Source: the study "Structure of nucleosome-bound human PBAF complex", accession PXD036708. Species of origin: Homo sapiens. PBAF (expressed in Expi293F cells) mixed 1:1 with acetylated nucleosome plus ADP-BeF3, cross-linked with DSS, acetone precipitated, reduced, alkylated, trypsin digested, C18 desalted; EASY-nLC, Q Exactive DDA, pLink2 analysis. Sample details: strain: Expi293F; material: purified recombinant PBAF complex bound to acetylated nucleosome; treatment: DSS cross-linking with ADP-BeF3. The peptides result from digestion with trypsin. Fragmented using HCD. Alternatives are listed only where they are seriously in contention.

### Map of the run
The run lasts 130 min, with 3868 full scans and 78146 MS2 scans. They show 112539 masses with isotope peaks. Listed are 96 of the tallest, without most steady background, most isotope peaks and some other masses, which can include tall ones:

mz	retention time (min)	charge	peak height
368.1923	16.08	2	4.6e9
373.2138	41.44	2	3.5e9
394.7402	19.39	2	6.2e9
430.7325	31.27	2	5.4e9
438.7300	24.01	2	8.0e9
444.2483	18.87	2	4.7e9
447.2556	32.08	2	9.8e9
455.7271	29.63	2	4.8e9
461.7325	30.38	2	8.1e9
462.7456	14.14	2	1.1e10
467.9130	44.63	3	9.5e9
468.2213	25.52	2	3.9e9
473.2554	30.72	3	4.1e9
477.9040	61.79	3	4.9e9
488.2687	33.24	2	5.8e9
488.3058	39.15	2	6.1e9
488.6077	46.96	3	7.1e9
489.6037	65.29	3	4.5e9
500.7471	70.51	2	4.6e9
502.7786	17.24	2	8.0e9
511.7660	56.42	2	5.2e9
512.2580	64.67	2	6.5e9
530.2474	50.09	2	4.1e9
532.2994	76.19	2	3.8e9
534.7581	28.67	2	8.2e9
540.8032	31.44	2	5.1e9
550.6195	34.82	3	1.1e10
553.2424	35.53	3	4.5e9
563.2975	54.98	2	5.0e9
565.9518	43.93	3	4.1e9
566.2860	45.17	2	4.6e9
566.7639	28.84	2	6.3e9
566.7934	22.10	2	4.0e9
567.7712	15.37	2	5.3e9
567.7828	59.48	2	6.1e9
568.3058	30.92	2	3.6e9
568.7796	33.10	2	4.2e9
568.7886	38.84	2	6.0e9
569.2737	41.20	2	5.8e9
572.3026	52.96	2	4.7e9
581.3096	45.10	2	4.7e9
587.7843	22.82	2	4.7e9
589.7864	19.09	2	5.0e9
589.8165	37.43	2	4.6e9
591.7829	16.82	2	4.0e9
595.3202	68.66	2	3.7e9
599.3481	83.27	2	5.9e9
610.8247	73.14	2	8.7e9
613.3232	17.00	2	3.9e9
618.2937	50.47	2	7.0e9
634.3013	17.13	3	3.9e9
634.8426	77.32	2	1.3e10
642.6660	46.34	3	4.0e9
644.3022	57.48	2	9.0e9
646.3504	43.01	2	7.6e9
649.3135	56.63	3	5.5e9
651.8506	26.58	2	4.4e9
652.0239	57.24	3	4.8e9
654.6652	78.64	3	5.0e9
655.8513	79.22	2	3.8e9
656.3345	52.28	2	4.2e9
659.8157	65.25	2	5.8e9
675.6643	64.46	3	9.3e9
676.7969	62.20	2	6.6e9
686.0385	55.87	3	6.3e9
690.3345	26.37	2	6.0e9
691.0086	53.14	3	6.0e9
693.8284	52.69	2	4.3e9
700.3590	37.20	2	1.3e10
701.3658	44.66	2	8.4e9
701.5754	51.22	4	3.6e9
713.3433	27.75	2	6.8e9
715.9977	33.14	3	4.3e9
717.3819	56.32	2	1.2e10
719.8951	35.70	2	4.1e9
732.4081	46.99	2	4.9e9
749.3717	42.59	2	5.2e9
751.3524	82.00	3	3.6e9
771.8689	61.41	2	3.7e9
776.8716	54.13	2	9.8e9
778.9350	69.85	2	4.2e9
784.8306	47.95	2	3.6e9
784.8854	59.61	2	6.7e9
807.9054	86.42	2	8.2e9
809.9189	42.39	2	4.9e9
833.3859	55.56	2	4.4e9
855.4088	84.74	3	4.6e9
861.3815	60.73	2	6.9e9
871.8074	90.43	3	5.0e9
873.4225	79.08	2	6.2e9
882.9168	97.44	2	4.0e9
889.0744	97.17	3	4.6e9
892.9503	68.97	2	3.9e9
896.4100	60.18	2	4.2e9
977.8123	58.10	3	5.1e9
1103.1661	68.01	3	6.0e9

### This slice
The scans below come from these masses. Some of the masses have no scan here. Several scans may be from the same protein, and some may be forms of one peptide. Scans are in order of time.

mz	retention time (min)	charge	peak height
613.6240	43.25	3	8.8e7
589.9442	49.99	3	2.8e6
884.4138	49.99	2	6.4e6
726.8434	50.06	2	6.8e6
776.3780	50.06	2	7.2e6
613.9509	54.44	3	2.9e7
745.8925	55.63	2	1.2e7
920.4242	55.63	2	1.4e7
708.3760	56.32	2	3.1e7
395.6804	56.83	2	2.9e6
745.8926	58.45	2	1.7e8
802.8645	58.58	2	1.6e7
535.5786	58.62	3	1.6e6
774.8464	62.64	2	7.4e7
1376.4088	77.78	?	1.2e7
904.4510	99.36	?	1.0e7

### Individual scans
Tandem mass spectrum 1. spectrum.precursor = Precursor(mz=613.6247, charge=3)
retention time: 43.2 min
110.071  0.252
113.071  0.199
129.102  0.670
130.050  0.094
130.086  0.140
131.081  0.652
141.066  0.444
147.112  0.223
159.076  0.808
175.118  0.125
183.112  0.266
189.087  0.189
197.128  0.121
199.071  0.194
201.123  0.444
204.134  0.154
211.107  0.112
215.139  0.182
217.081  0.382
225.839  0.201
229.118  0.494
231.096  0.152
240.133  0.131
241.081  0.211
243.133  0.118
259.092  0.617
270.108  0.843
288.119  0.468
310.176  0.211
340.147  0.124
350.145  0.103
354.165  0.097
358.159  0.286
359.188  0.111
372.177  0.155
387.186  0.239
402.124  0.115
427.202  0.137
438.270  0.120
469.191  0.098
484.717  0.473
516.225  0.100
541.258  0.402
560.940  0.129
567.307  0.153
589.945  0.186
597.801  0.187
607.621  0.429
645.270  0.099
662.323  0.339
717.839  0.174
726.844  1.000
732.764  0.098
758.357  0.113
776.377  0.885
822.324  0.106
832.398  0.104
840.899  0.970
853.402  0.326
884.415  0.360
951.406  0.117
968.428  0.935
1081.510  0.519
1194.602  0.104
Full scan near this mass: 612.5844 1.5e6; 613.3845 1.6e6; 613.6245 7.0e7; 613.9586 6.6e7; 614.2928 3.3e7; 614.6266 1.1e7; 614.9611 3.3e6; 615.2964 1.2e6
Matches: {"ASEVEEILDGNDEKYK": "confident, 99%"}
Assignments: y(1)-18 (129.102), y(1)-17 (130.086), a(2) (131.081), b(2)-18 (141.066), y(1) (147.112), b(2) (159.076), internal SE-28 (189.087), internal SE-18 (199.071), internal EV-28 (201.123), internal EV-18 (211.107), internal EI-28 (215.139), internal SE (217.081), internal EV (229.118), internal EE-28 (231.096), internal EE-18 (241.081), internal EI (243.133), internal EE (259.092), b(3)-18 (270.108), b(3) (288.119), y(2) (310.176), internal EVE-18 (340.147), internal EEI-18 (354.165), internal EVE (358.159), internal EEI (372.177), b(4) (387.186), internal DGND (402.124), y(7)^2 (427.202), y(3) (438.270), y(8)^2 (484.717), b(5) (516.225), y(9)^2 (541.258), y(4) (567.307), y(15)^3 (589.945), y(10)^2 (597.801), p-18^3 (607.621), b(6) (645.270), y(11)^2 (662.323), y(12)-18^2 (717.839), y(12)^2 (726.844), b(7) (758.357), y(13)^2 (776.377), y(14)^2 (840.899), y(7) (853.402), y(15)^2 (884.415), y(8)-17 (951.406), y(8) (968.428), y(9) (1081.510), y(10) (1194.602)

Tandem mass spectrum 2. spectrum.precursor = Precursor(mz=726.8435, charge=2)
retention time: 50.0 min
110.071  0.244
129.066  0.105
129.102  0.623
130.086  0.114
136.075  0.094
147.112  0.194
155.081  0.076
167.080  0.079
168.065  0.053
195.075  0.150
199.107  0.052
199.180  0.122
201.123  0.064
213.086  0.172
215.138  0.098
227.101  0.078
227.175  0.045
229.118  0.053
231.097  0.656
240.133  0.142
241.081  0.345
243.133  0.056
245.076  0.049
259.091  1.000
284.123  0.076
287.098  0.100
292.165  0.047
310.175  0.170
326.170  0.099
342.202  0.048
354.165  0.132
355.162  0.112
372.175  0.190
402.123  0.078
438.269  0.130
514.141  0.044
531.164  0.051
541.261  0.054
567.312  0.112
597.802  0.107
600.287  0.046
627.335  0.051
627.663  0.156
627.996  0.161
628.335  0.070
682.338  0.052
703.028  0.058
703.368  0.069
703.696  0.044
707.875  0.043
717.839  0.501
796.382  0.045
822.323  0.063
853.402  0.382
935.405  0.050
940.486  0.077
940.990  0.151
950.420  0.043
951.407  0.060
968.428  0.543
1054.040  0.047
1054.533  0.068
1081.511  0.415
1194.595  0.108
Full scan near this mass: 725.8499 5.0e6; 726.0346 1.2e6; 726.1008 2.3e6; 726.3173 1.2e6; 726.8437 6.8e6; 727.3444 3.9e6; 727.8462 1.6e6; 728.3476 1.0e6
Compared with scan 1, this peptide measures about 386.18 Da lighter. The peaks in common include scan 1's y(3), y(4), y(7), y(8), y(9), y(9)^2, y(10) and y(10)^2. Shifted by that mass: that scan's b(6) to 259.091 (b(2) here), b(7) to 372.175 (b(3) here).
Matches: {"EEILDGNDEKYK": "confident, 99%"}
Assignments: y(1)-18 (129.102), y(1)-17 (130.086), imm. Y (136.075), y(1) (147.112), internal IL-28 (199.180), internal LD-28 (201.123), internal EI-28 (215.138), internal IL (227.175), internal LD (229.118), a(2) (231.097), b(2)-18 (241.081), internal EI (243.133), internal DE (245.076), b(2) (259.091), internal DGN (287.098), y(2)-18 (292.165), y(2) (310.175), internal ILD (342.202), b(3)-18 (354.165), b(3) (372.175), internal DGND (402.123), y(3) (438.269), y(9)^2 (541.261), y(4) (567.312), y(10)^2 (597.802), b(5) (600.287), y(5) (682.338), p-18^2 (717.839), y(6) (796.382), y(7) (853.402), y(8)-18 (950.420), y(8)-17 (951.407), y(8) (968.428), y(9) (1081.511), y(10) (1194.595)

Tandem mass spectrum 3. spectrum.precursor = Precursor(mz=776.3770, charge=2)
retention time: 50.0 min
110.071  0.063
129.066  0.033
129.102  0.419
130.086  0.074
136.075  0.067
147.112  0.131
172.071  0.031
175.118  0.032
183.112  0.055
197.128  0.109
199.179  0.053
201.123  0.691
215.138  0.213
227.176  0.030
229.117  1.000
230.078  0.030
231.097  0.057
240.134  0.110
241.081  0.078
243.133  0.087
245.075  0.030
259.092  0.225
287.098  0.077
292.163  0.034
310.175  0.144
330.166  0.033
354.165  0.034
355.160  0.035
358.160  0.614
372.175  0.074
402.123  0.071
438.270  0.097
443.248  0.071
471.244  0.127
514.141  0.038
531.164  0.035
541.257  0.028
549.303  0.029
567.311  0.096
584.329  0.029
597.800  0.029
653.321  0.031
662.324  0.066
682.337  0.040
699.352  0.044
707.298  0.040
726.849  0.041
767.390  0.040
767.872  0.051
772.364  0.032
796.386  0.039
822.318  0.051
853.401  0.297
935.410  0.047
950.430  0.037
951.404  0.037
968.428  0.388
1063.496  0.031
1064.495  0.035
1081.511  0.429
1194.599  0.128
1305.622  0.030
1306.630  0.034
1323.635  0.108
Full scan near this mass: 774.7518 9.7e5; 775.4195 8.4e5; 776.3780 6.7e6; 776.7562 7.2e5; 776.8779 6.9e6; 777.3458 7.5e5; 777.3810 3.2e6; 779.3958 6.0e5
Compared with scan 2, this peptide measures about 99.07 Da heavier. The two peak together, so the shorter may have broken off the longer in the ion source. Shared peaks include that scan's y(5), y(6), y(7), y(8), y(9), y(9)^2, y(10) and y(10)^2. Shifted by that mass: that scan's b(2) to 358.160 (b(3) here), b(3) to 471.244 (b(4) here), b(5) to 699.352 (b(6) here).
Matches: {"VEEILDGNDEKYK": "confident, 99%"}
Assignments: y(1)-18 (129.102), y(1)-17 (130.086), imm. Y (136.075), y(1) (147.112), internal GN (172.071), internal IL-28 (199.179), a(2) (201.123), internal EI-28 (215.138), internal IL (227.176), b(2) (229.117), internal ND (230.078), internal EE-28 (231.097), internal EE-18 (241.081), internal EI (243.133), internal DE (245.075), internal EE (259.092), internal DGN (287.098), y(2)-18 (292.163), y(2) (310.175), a(3) (330.166), internal EEI-18 (354.165), b(3) (358.160), internal EEI (372.175), internal DGND (402.123), y(3) (438.270), a(4) (443.248), b(4) (471.244), y(9)^2 (541.257), y(4)-18 (549.303), y(4) (567.311), b(5) (584.329), y(10)^2 (597.800), y(11)-18^2 (653.321), y(11)^2 (662.324), y(5) (682.337), b(6) (699.352), y(12)^2 (726.849), p-17^2 (767.872), y(6) (796.386), y(7) (853.401), y(8)-17 (951.404), y(8) (968.428), y(9)-18 (1063.496), y(9)-17 (1064.495), y(9) (1081.511), y(10) (1194.599), y(11)-18 (1305.622), y(11)-18 M+1 (1306.630), y(11) (1323.635)

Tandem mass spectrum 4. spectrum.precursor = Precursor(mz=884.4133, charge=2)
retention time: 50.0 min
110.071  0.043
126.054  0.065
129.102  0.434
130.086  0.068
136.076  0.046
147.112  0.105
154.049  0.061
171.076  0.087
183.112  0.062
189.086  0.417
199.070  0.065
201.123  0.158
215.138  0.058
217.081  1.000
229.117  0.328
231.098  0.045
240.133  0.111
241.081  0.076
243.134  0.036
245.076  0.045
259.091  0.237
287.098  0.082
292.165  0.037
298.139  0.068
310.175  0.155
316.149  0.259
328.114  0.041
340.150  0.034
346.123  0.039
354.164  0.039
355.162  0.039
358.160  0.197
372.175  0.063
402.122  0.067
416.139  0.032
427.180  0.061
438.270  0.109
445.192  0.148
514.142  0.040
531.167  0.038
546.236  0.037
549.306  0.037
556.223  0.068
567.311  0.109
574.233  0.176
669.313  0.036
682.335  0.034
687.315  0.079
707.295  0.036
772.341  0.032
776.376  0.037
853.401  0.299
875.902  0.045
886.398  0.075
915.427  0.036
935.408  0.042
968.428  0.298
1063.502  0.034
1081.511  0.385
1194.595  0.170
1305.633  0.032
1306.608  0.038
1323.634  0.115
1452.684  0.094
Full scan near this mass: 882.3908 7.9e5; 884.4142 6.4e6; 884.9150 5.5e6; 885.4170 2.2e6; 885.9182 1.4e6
Compared with scan 1, the neutral mass is about 71.04 Da lighter. Recurring here: that scan's y(2), y(3), y(4), y(7), y(8), y(9), y(10) and y(13)^2. Moved by the same mass: scan 1's b(3) to 217.081 (b(2) here), b(4) to 316.149 (b(3) here), b(5) to 445.192 (b(4) here), b(6) to 574.233 (b(5) here), b(7) to 687.315 (b(6) here).
Matches: {"SEVEEILDGNDEKYK": "confident, 99%"}
Assignments: y(1)-18 (129.102), y(1)-17 (130.086), imm. Y (136.076), y(1) (147.112), a(2) (189.086), b(2)-18 (199.070), internal EV-28 (201.123), internal EI-28 (215.138), b(2) (217.081), internal EV (229.117), internal EE-28 (231.098), internal EE-18 (241.081), internal EI (243.134), internal DE (245.076), internal EE (259.091), internal DGN (287.098), y(2)-18 (292.165), b(3)-18 (298.139), y(2) (310.175), b(3) (316.149), internal EVE-18 (340.150), internal EEI-18 (354.164), internal EVE (358.160), internal EEI (372.175), internal DGND (402.122), internal GNDE (416.139), b(4)-18 (427.180), y(3) (438.270), b(4) (445.192), a(5) (546.236), y(4)-18 (549.306), b(5)-18 (556.223), y(4) (567.311), b(5) (574.233), y(5) (682.335), b(6) (687.315), y(13)^2 (776.376), y(7) (853.401), p-17^2 (875.902), b(8) (915.427), y(8) (968.428), y(9)-18 (1063.502), y(9) (1081.511), y(10) (1194.595), y(11)-18 (1305.633), y(11)-17 (1306.608), y(11) (1323.634), y(12) (1452.684)

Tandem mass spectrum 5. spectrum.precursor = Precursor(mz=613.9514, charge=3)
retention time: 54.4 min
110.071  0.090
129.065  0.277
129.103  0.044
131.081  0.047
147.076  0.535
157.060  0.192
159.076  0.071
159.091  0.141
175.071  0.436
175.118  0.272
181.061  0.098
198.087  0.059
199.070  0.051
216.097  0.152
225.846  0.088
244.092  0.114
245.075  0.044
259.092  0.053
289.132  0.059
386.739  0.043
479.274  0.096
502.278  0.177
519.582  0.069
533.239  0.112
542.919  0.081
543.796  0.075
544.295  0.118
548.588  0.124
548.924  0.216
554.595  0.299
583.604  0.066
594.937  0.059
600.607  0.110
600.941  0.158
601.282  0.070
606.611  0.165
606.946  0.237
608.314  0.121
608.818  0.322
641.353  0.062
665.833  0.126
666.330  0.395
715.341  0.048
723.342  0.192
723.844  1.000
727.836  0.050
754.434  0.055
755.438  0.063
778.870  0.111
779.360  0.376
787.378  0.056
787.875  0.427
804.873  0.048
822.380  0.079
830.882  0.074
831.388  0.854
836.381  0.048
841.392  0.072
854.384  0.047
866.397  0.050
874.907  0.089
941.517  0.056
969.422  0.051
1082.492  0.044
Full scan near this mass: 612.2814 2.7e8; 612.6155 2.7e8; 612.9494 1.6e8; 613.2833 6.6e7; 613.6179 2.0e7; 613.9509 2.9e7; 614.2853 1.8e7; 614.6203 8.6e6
Matches: {"ASEVEEILDGN(deam)DEKYK": "doubtful, 35%", "something else": "leaning, 65%"}
Assignments: y(1)-18 (129.103), a(2) (131.081), y(2)-17^2 (147.076), b(2) (159.076), y(9)-17^2 (533.239), y(6)-18 (779.360), y(7)-18 (836.381), y(14)^2 (841.392), y(7) (854.384), y(8) (969.422), y(9) (1082.492)

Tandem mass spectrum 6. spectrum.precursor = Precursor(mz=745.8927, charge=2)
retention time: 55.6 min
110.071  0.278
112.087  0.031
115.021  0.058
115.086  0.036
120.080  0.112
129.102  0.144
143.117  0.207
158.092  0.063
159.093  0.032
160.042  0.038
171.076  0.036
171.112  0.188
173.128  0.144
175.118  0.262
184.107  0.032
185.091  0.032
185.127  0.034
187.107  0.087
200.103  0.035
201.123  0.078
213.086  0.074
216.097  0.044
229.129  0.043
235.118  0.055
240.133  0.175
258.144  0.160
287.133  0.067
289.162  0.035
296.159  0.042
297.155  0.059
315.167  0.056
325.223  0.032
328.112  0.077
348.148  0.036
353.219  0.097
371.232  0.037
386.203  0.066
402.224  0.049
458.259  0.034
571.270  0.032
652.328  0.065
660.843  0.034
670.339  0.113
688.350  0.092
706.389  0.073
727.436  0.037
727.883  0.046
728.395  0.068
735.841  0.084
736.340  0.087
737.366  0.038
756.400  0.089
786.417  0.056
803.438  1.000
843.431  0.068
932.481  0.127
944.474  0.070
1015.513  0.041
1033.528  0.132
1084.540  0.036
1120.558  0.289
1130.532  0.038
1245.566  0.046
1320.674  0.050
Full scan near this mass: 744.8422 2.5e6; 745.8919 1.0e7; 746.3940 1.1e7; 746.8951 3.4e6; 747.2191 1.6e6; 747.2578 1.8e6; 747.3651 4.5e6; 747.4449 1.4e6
Matches: no confident match

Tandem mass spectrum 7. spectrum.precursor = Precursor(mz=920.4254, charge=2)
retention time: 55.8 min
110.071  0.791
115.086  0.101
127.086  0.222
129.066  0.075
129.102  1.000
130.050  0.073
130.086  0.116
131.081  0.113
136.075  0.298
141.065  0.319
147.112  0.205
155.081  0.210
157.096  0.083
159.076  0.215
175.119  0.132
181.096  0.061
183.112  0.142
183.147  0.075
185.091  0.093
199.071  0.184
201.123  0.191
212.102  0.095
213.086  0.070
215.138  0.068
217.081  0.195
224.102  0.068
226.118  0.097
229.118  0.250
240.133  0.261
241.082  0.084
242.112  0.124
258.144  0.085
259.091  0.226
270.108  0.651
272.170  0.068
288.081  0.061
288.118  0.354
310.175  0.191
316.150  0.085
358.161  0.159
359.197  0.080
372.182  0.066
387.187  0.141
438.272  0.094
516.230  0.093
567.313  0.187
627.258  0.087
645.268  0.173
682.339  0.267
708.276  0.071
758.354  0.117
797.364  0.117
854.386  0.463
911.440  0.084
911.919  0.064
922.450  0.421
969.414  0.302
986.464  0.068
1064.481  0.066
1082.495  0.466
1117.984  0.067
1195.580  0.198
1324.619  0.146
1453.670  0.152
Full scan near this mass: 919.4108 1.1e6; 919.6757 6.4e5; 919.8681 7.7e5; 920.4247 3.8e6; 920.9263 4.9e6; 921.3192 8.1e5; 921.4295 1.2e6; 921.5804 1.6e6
Relative to scan 1, the neutral mass is about 0.98 Da heavier. Recurring here: that scan's b(4), b(5), b(6), b(7), y(1), y(2), y(3) and y(4). Moved by the same mass: scan 1's y(7) to 854.386, y(8) to 969.414, y(9) to 1082.495, y(10) to 1195.580.
Matches: {"ASEVEEILDGN(deam)DEKYK": "confident, 99%"}
Assignments: y(1)-18 (129.102), y(1)-17 (130.086), a(2) (131.081), imm. Y (136.075), b(2)-18 (141.065), y(1) (147.112), b(2) (159.076), internal SE-18 (199.071), internal EV-28 (201.123), internal SE (217.081), internal EV (229.118), internal EK-18 (240.133), internal EE-18 (241.082), internal EK (258.144), internal EE (259.091), b(3)-18 (270.108), internal DGN(deam) (288.081), b(3) (288.118), y(2) (310.175), internal SEV (316.150), internal EVE (358.161), b(4) (387.187), y(3) (438.272), b(5) (516.230), y(4) (567.313), b(6)-18 (627.258), b(6) (645.268), y(5) (682.339), b(7) (758.354), y(6) (797.364), y(7) (854.386), p-17^2 (911.919), y(8) (969.414), b(9) (986.464), y(9)-18 (1064.481), y(9) (1082.495), y(10) (1195.580), y(11) (1324.619), y(12) (1453.670)

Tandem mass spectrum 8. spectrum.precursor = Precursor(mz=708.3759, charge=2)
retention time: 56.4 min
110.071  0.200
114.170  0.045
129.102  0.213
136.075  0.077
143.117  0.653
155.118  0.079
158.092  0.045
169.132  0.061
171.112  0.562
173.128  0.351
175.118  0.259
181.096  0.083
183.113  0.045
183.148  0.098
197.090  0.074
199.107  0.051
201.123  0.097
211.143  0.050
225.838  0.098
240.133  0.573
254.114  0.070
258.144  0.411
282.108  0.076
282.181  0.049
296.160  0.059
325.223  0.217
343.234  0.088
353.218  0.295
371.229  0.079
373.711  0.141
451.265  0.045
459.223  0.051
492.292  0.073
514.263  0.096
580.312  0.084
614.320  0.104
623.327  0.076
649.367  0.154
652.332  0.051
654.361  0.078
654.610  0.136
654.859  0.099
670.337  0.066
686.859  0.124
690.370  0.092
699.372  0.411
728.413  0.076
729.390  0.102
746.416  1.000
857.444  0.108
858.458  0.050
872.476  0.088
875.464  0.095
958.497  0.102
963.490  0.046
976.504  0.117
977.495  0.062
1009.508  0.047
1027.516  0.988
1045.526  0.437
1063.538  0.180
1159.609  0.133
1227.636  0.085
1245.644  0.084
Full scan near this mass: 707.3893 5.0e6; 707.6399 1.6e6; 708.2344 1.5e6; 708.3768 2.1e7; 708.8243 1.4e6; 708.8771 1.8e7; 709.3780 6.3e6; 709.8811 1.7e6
Matches: {"AVSIS(-h2o)TEPPTYLR": "leaning, 65%", "AVSIST(-h2o)EPPTYLR": "doubtful, 25%"}
Assignments under the best match: imm. Y (136.075), a(2) (143.117), internal IS(-h2o)-28 (155.118), y(1)-17 (158.092), b(2) (171.112), internal SI-28 (173.128), y(1) (175.118), internal PT-18 (181.096), internal IS(-h2o) (183.113), internal PT (199.107), internal SI (201.123), b(3)-18 (240.133), b(3) (258.144), internal PPT (296.160), a(4) (343.234), b(4)-18 (353.218), b(4) (371.229), y(6)^2 (373.711), y(3) (451.265), internal PPTY (459.223), y(9)-18^2 (514.263), y(11)-18^2 (614.320), y(11)^2 (623.327), y(5) (649.367), b(7)-18 (652.332), b(7) (670.337), p-18^2 (699.372), y(6)-18 (728.413), y(6)-17 (729.390), y(6) (746.416), y(7)-18 (857.444), y(7) (875.464), y(8)-18 (958.497), y(8) (976.504), y(9)-18 (1027.516), y(9) (1045.526), y(11)-18 (1227.636), y(11) (1245.644)

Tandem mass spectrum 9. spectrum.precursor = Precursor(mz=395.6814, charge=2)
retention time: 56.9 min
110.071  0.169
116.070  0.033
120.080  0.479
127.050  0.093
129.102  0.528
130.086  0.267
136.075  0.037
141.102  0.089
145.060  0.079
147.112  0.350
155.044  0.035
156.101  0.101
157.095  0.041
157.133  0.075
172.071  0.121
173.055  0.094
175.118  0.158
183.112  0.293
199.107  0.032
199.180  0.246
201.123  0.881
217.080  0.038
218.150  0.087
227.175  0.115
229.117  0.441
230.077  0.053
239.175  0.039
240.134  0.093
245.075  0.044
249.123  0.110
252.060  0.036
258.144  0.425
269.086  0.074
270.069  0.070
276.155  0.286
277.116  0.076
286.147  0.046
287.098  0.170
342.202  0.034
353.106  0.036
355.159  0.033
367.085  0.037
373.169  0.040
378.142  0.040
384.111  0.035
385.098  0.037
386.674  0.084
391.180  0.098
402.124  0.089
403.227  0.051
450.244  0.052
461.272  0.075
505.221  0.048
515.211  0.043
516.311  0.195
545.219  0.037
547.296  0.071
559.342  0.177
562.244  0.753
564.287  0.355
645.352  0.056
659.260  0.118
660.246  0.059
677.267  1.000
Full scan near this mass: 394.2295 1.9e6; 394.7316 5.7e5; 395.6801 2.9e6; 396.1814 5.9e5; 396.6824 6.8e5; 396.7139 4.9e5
Matches: {"LDGNDEK": "confident, 99%"}
Assignments: y(1)-18 (129.102), y(1)-17 (130.086), internal DG-28 (145.060), y(1) (147.112), internal GN (172.071), internal DG (173.055), a(2) (201.123), internal DE-28 (217.080), b(2) (229.117), internal ND (230.077), internal DE (245.075), a(3) (258.144), y(2) (276.155), internal DGN (287.098), y(3)-18 (373.169), p-18^2 (386.674), y(3) (391.180), internal DGND (402.124), y(4) (505.221), b(5) (515.211), y(5)-17 (545.219), y(5) (562.244), y(6)-18 (659.260), y(6)-17 (660.246), y(6) (677.267)

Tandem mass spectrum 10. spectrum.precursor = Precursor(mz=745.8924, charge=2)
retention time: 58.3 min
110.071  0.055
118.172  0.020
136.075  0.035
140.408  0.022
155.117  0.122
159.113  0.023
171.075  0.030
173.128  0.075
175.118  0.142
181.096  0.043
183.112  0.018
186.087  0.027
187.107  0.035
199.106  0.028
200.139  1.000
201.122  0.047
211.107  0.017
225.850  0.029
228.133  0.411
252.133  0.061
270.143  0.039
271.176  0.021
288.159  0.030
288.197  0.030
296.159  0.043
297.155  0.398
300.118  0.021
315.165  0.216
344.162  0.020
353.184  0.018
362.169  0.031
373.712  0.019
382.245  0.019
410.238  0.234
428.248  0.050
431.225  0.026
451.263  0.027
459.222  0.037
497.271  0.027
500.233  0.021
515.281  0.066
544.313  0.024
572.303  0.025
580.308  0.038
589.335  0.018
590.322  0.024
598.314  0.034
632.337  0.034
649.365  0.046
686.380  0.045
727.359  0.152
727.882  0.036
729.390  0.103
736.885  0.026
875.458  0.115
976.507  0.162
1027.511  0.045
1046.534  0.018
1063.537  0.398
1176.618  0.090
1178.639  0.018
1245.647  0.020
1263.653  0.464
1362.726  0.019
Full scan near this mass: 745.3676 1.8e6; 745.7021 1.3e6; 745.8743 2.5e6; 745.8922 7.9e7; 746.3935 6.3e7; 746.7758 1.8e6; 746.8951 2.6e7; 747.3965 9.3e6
Matches: {"(cam)-AVSISTEPPTYLR": "leaning, 75%", "something else": "doubtful, 25%"}
Assignments: imm. Y (136.075), internal VS-28 (159.113), internal SI-28 (173.128), y(1) (175.118), internal PT-18 (181.096), internal SI-18 (183.112), internal VS (187.107), internal PT (199.106), a(2) (200.139), internal SI (201.122), b(2) (228.133), y(2)-17 (271.176), internal PPT (296.159), b(3)-18 (297.155), b(3) (315.165), internal PTY-18 (344.162), internal PTY (362.169), y(6)^2 (373.712), b(4)-18 (410.238), b(4) (428.248), y(3) (451.263), internal PPTY (459.222), b(5)-18 (497.271), b(5) (515.281), internal PPTYL (572.303), b(6)-18 (598.314), y(5) (649.365), b(7)-18 (727.359), y(6)-17 (729.390), p-18^2 (736.885), y(7) (875.458), y(8) (976.507), y(9) (1063.537), y(10) (1176.618), y(11)-18 (1245.647), y(11) (1263.653), y(12) (1362.726)

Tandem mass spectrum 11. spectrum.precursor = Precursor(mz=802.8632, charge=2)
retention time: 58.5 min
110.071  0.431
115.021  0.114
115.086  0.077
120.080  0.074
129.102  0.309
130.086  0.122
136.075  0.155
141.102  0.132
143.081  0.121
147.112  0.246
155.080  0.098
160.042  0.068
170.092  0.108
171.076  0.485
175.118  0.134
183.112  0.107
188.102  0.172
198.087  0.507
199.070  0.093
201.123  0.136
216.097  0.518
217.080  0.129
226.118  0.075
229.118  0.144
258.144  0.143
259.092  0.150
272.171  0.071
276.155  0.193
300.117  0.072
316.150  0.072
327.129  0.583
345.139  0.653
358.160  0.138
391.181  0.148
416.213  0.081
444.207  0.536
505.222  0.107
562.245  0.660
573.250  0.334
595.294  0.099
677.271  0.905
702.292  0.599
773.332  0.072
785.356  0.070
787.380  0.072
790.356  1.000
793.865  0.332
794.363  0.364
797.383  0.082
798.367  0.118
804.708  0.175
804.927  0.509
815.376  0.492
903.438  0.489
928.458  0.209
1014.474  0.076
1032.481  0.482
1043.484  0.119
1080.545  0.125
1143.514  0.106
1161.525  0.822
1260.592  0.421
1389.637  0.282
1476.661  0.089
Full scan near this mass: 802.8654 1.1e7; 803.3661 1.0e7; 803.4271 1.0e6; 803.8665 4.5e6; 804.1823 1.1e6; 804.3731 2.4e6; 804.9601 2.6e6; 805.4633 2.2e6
Against scan 9, the neutral mass is about 814.36 Da heavier. The peaks in common include scan 9's y(1), y(2), y(3), y(4), y(5) and y(6). Shifted by that mass: scan 9's b(2) to 1043.484 (b(9) here).
Matches: {"(cam)-ASEVEEILDGNDEK": "fairly confident, 90%"}
Assignments: y(1)-18 (129.102), y(1)-17 (130.086), y(1) (147.112), a(2) (188.102), b(2)-18 (198.087), internal SE-18 (199.070), internal EV-28 (201.123), b(2) (216.097), internal SE (217.080), internal EV (229.118), y(2)-18 (258.144), internal EE (259.092), y(2) (276.155), internal SEV (316.150), b(3)-18 (327.129), b(3) (345.139), internal EVE (358.160), y(3) (391.181), a(4) (416.213), b(4) (444.207), y(4) (505.222), y(5) (562.245), b(5) (573.250), y(6) (677.271), b(6) (702.292), y(7)-17 (773.332), a(7) (787.380), y(7) (790.356), p-18^2 (793.865), p-18^2 M+1 (794.363), b(7) (815.376), y(8) (903.438), b(8) (928.458), y(9)-18 (1014.474), y(9) (1032.481), b(9) (1043.484), y(10)-18 (1143.514), y(10) (1161.525), y(11) (1260.592), y(12) (1389.637), y(13) (1476.661)

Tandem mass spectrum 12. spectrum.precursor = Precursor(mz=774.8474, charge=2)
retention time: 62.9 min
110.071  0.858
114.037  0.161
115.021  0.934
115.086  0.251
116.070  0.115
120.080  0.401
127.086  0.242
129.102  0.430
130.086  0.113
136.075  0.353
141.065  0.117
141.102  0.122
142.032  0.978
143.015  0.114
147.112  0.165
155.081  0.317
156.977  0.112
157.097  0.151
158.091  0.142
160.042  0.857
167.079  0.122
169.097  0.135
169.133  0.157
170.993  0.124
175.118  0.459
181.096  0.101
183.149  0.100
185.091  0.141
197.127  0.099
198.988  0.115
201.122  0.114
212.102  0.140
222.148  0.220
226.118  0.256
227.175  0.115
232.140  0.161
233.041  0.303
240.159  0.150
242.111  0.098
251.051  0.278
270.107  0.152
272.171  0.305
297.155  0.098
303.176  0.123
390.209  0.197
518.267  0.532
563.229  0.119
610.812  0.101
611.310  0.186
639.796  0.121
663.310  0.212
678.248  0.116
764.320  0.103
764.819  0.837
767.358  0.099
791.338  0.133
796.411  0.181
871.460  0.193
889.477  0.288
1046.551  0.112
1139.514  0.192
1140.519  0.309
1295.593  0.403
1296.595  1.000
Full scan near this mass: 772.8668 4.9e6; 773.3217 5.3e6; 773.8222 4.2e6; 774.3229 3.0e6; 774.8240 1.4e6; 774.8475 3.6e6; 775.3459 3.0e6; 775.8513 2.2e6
Against scan 7, the neutral mass is about 291.16 Da lighter. The peaks in common include scan 7's y(1). Moved by the same mass: that scan's y(7) to 563.229 (y(5) here), y(8) to 678.248 (y(6) here), y(9) to 791.338 (y(7) here).
Matches: {"ASEVEEILDGN(deam)DEK": "tentative, 55%", "something else": "tentative, 45%"}
Assignments: y(1)-18 (129.102), y(1)-17 (130.086), b(2)-18 (141.065), y(1) (147.112), b(3)-18 (270.107), y(5) (563.229), y(6) (678.248), y(7) (791.338), b(11)-18 (1140.519)

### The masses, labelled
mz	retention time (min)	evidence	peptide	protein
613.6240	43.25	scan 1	ASEVEEILDGNDEKYK	SMARCB1
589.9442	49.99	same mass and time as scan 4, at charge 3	SEVEEILDGNDEKYK	SMARCB1
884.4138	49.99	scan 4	SEVEEILDGNDEKYK	SMARCB1
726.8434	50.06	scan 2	EEILDGNDEKYK	SMARCB1
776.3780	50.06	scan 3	VEEILDGNDEKYK	SMARCB1
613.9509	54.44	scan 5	ASEVEEILDGN(deam)DEKYK (only a guess)	SMARCB1, if the peptide is right
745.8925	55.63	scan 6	not assigned	-
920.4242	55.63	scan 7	ASEVEEILDGN(deam)DEKYK	SMARCB1
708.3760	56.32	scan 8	AVSIS(-h2o)TEPPTYLR (site uncertain)	SMARCB1
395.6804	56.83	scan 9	LDGNDEK	SMARCB1
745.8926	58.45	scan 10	(cam)-AVSISTEPPTYLR (uncertain)	SMARCB1, if the peptide is right
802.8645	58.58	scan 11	(cam)-ASEVEEILDGNDEK	SMARCB1
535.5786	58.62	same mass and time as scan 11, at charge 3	(cam)-ASEVEEILDGNDEK	SMARCB1
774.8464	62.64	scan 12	ASEVEEILDGN(deam)DEK (uncertain)	SMARCB1, if the peptide is right
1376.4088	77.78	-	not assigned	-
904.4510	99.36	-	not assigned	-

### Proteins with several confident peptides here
- Scans 1, 2, 3, 4, 7, 8, 9 and 11: 7 peptides of SWI/SNF-related matrix-associated actin-dependent regulator of chromatin subfamily B member 1 (SMARCB1, Q12824). These scans cover residues 93-121 of its 385 residues. Scans 5, 10 and 12 may belong here too.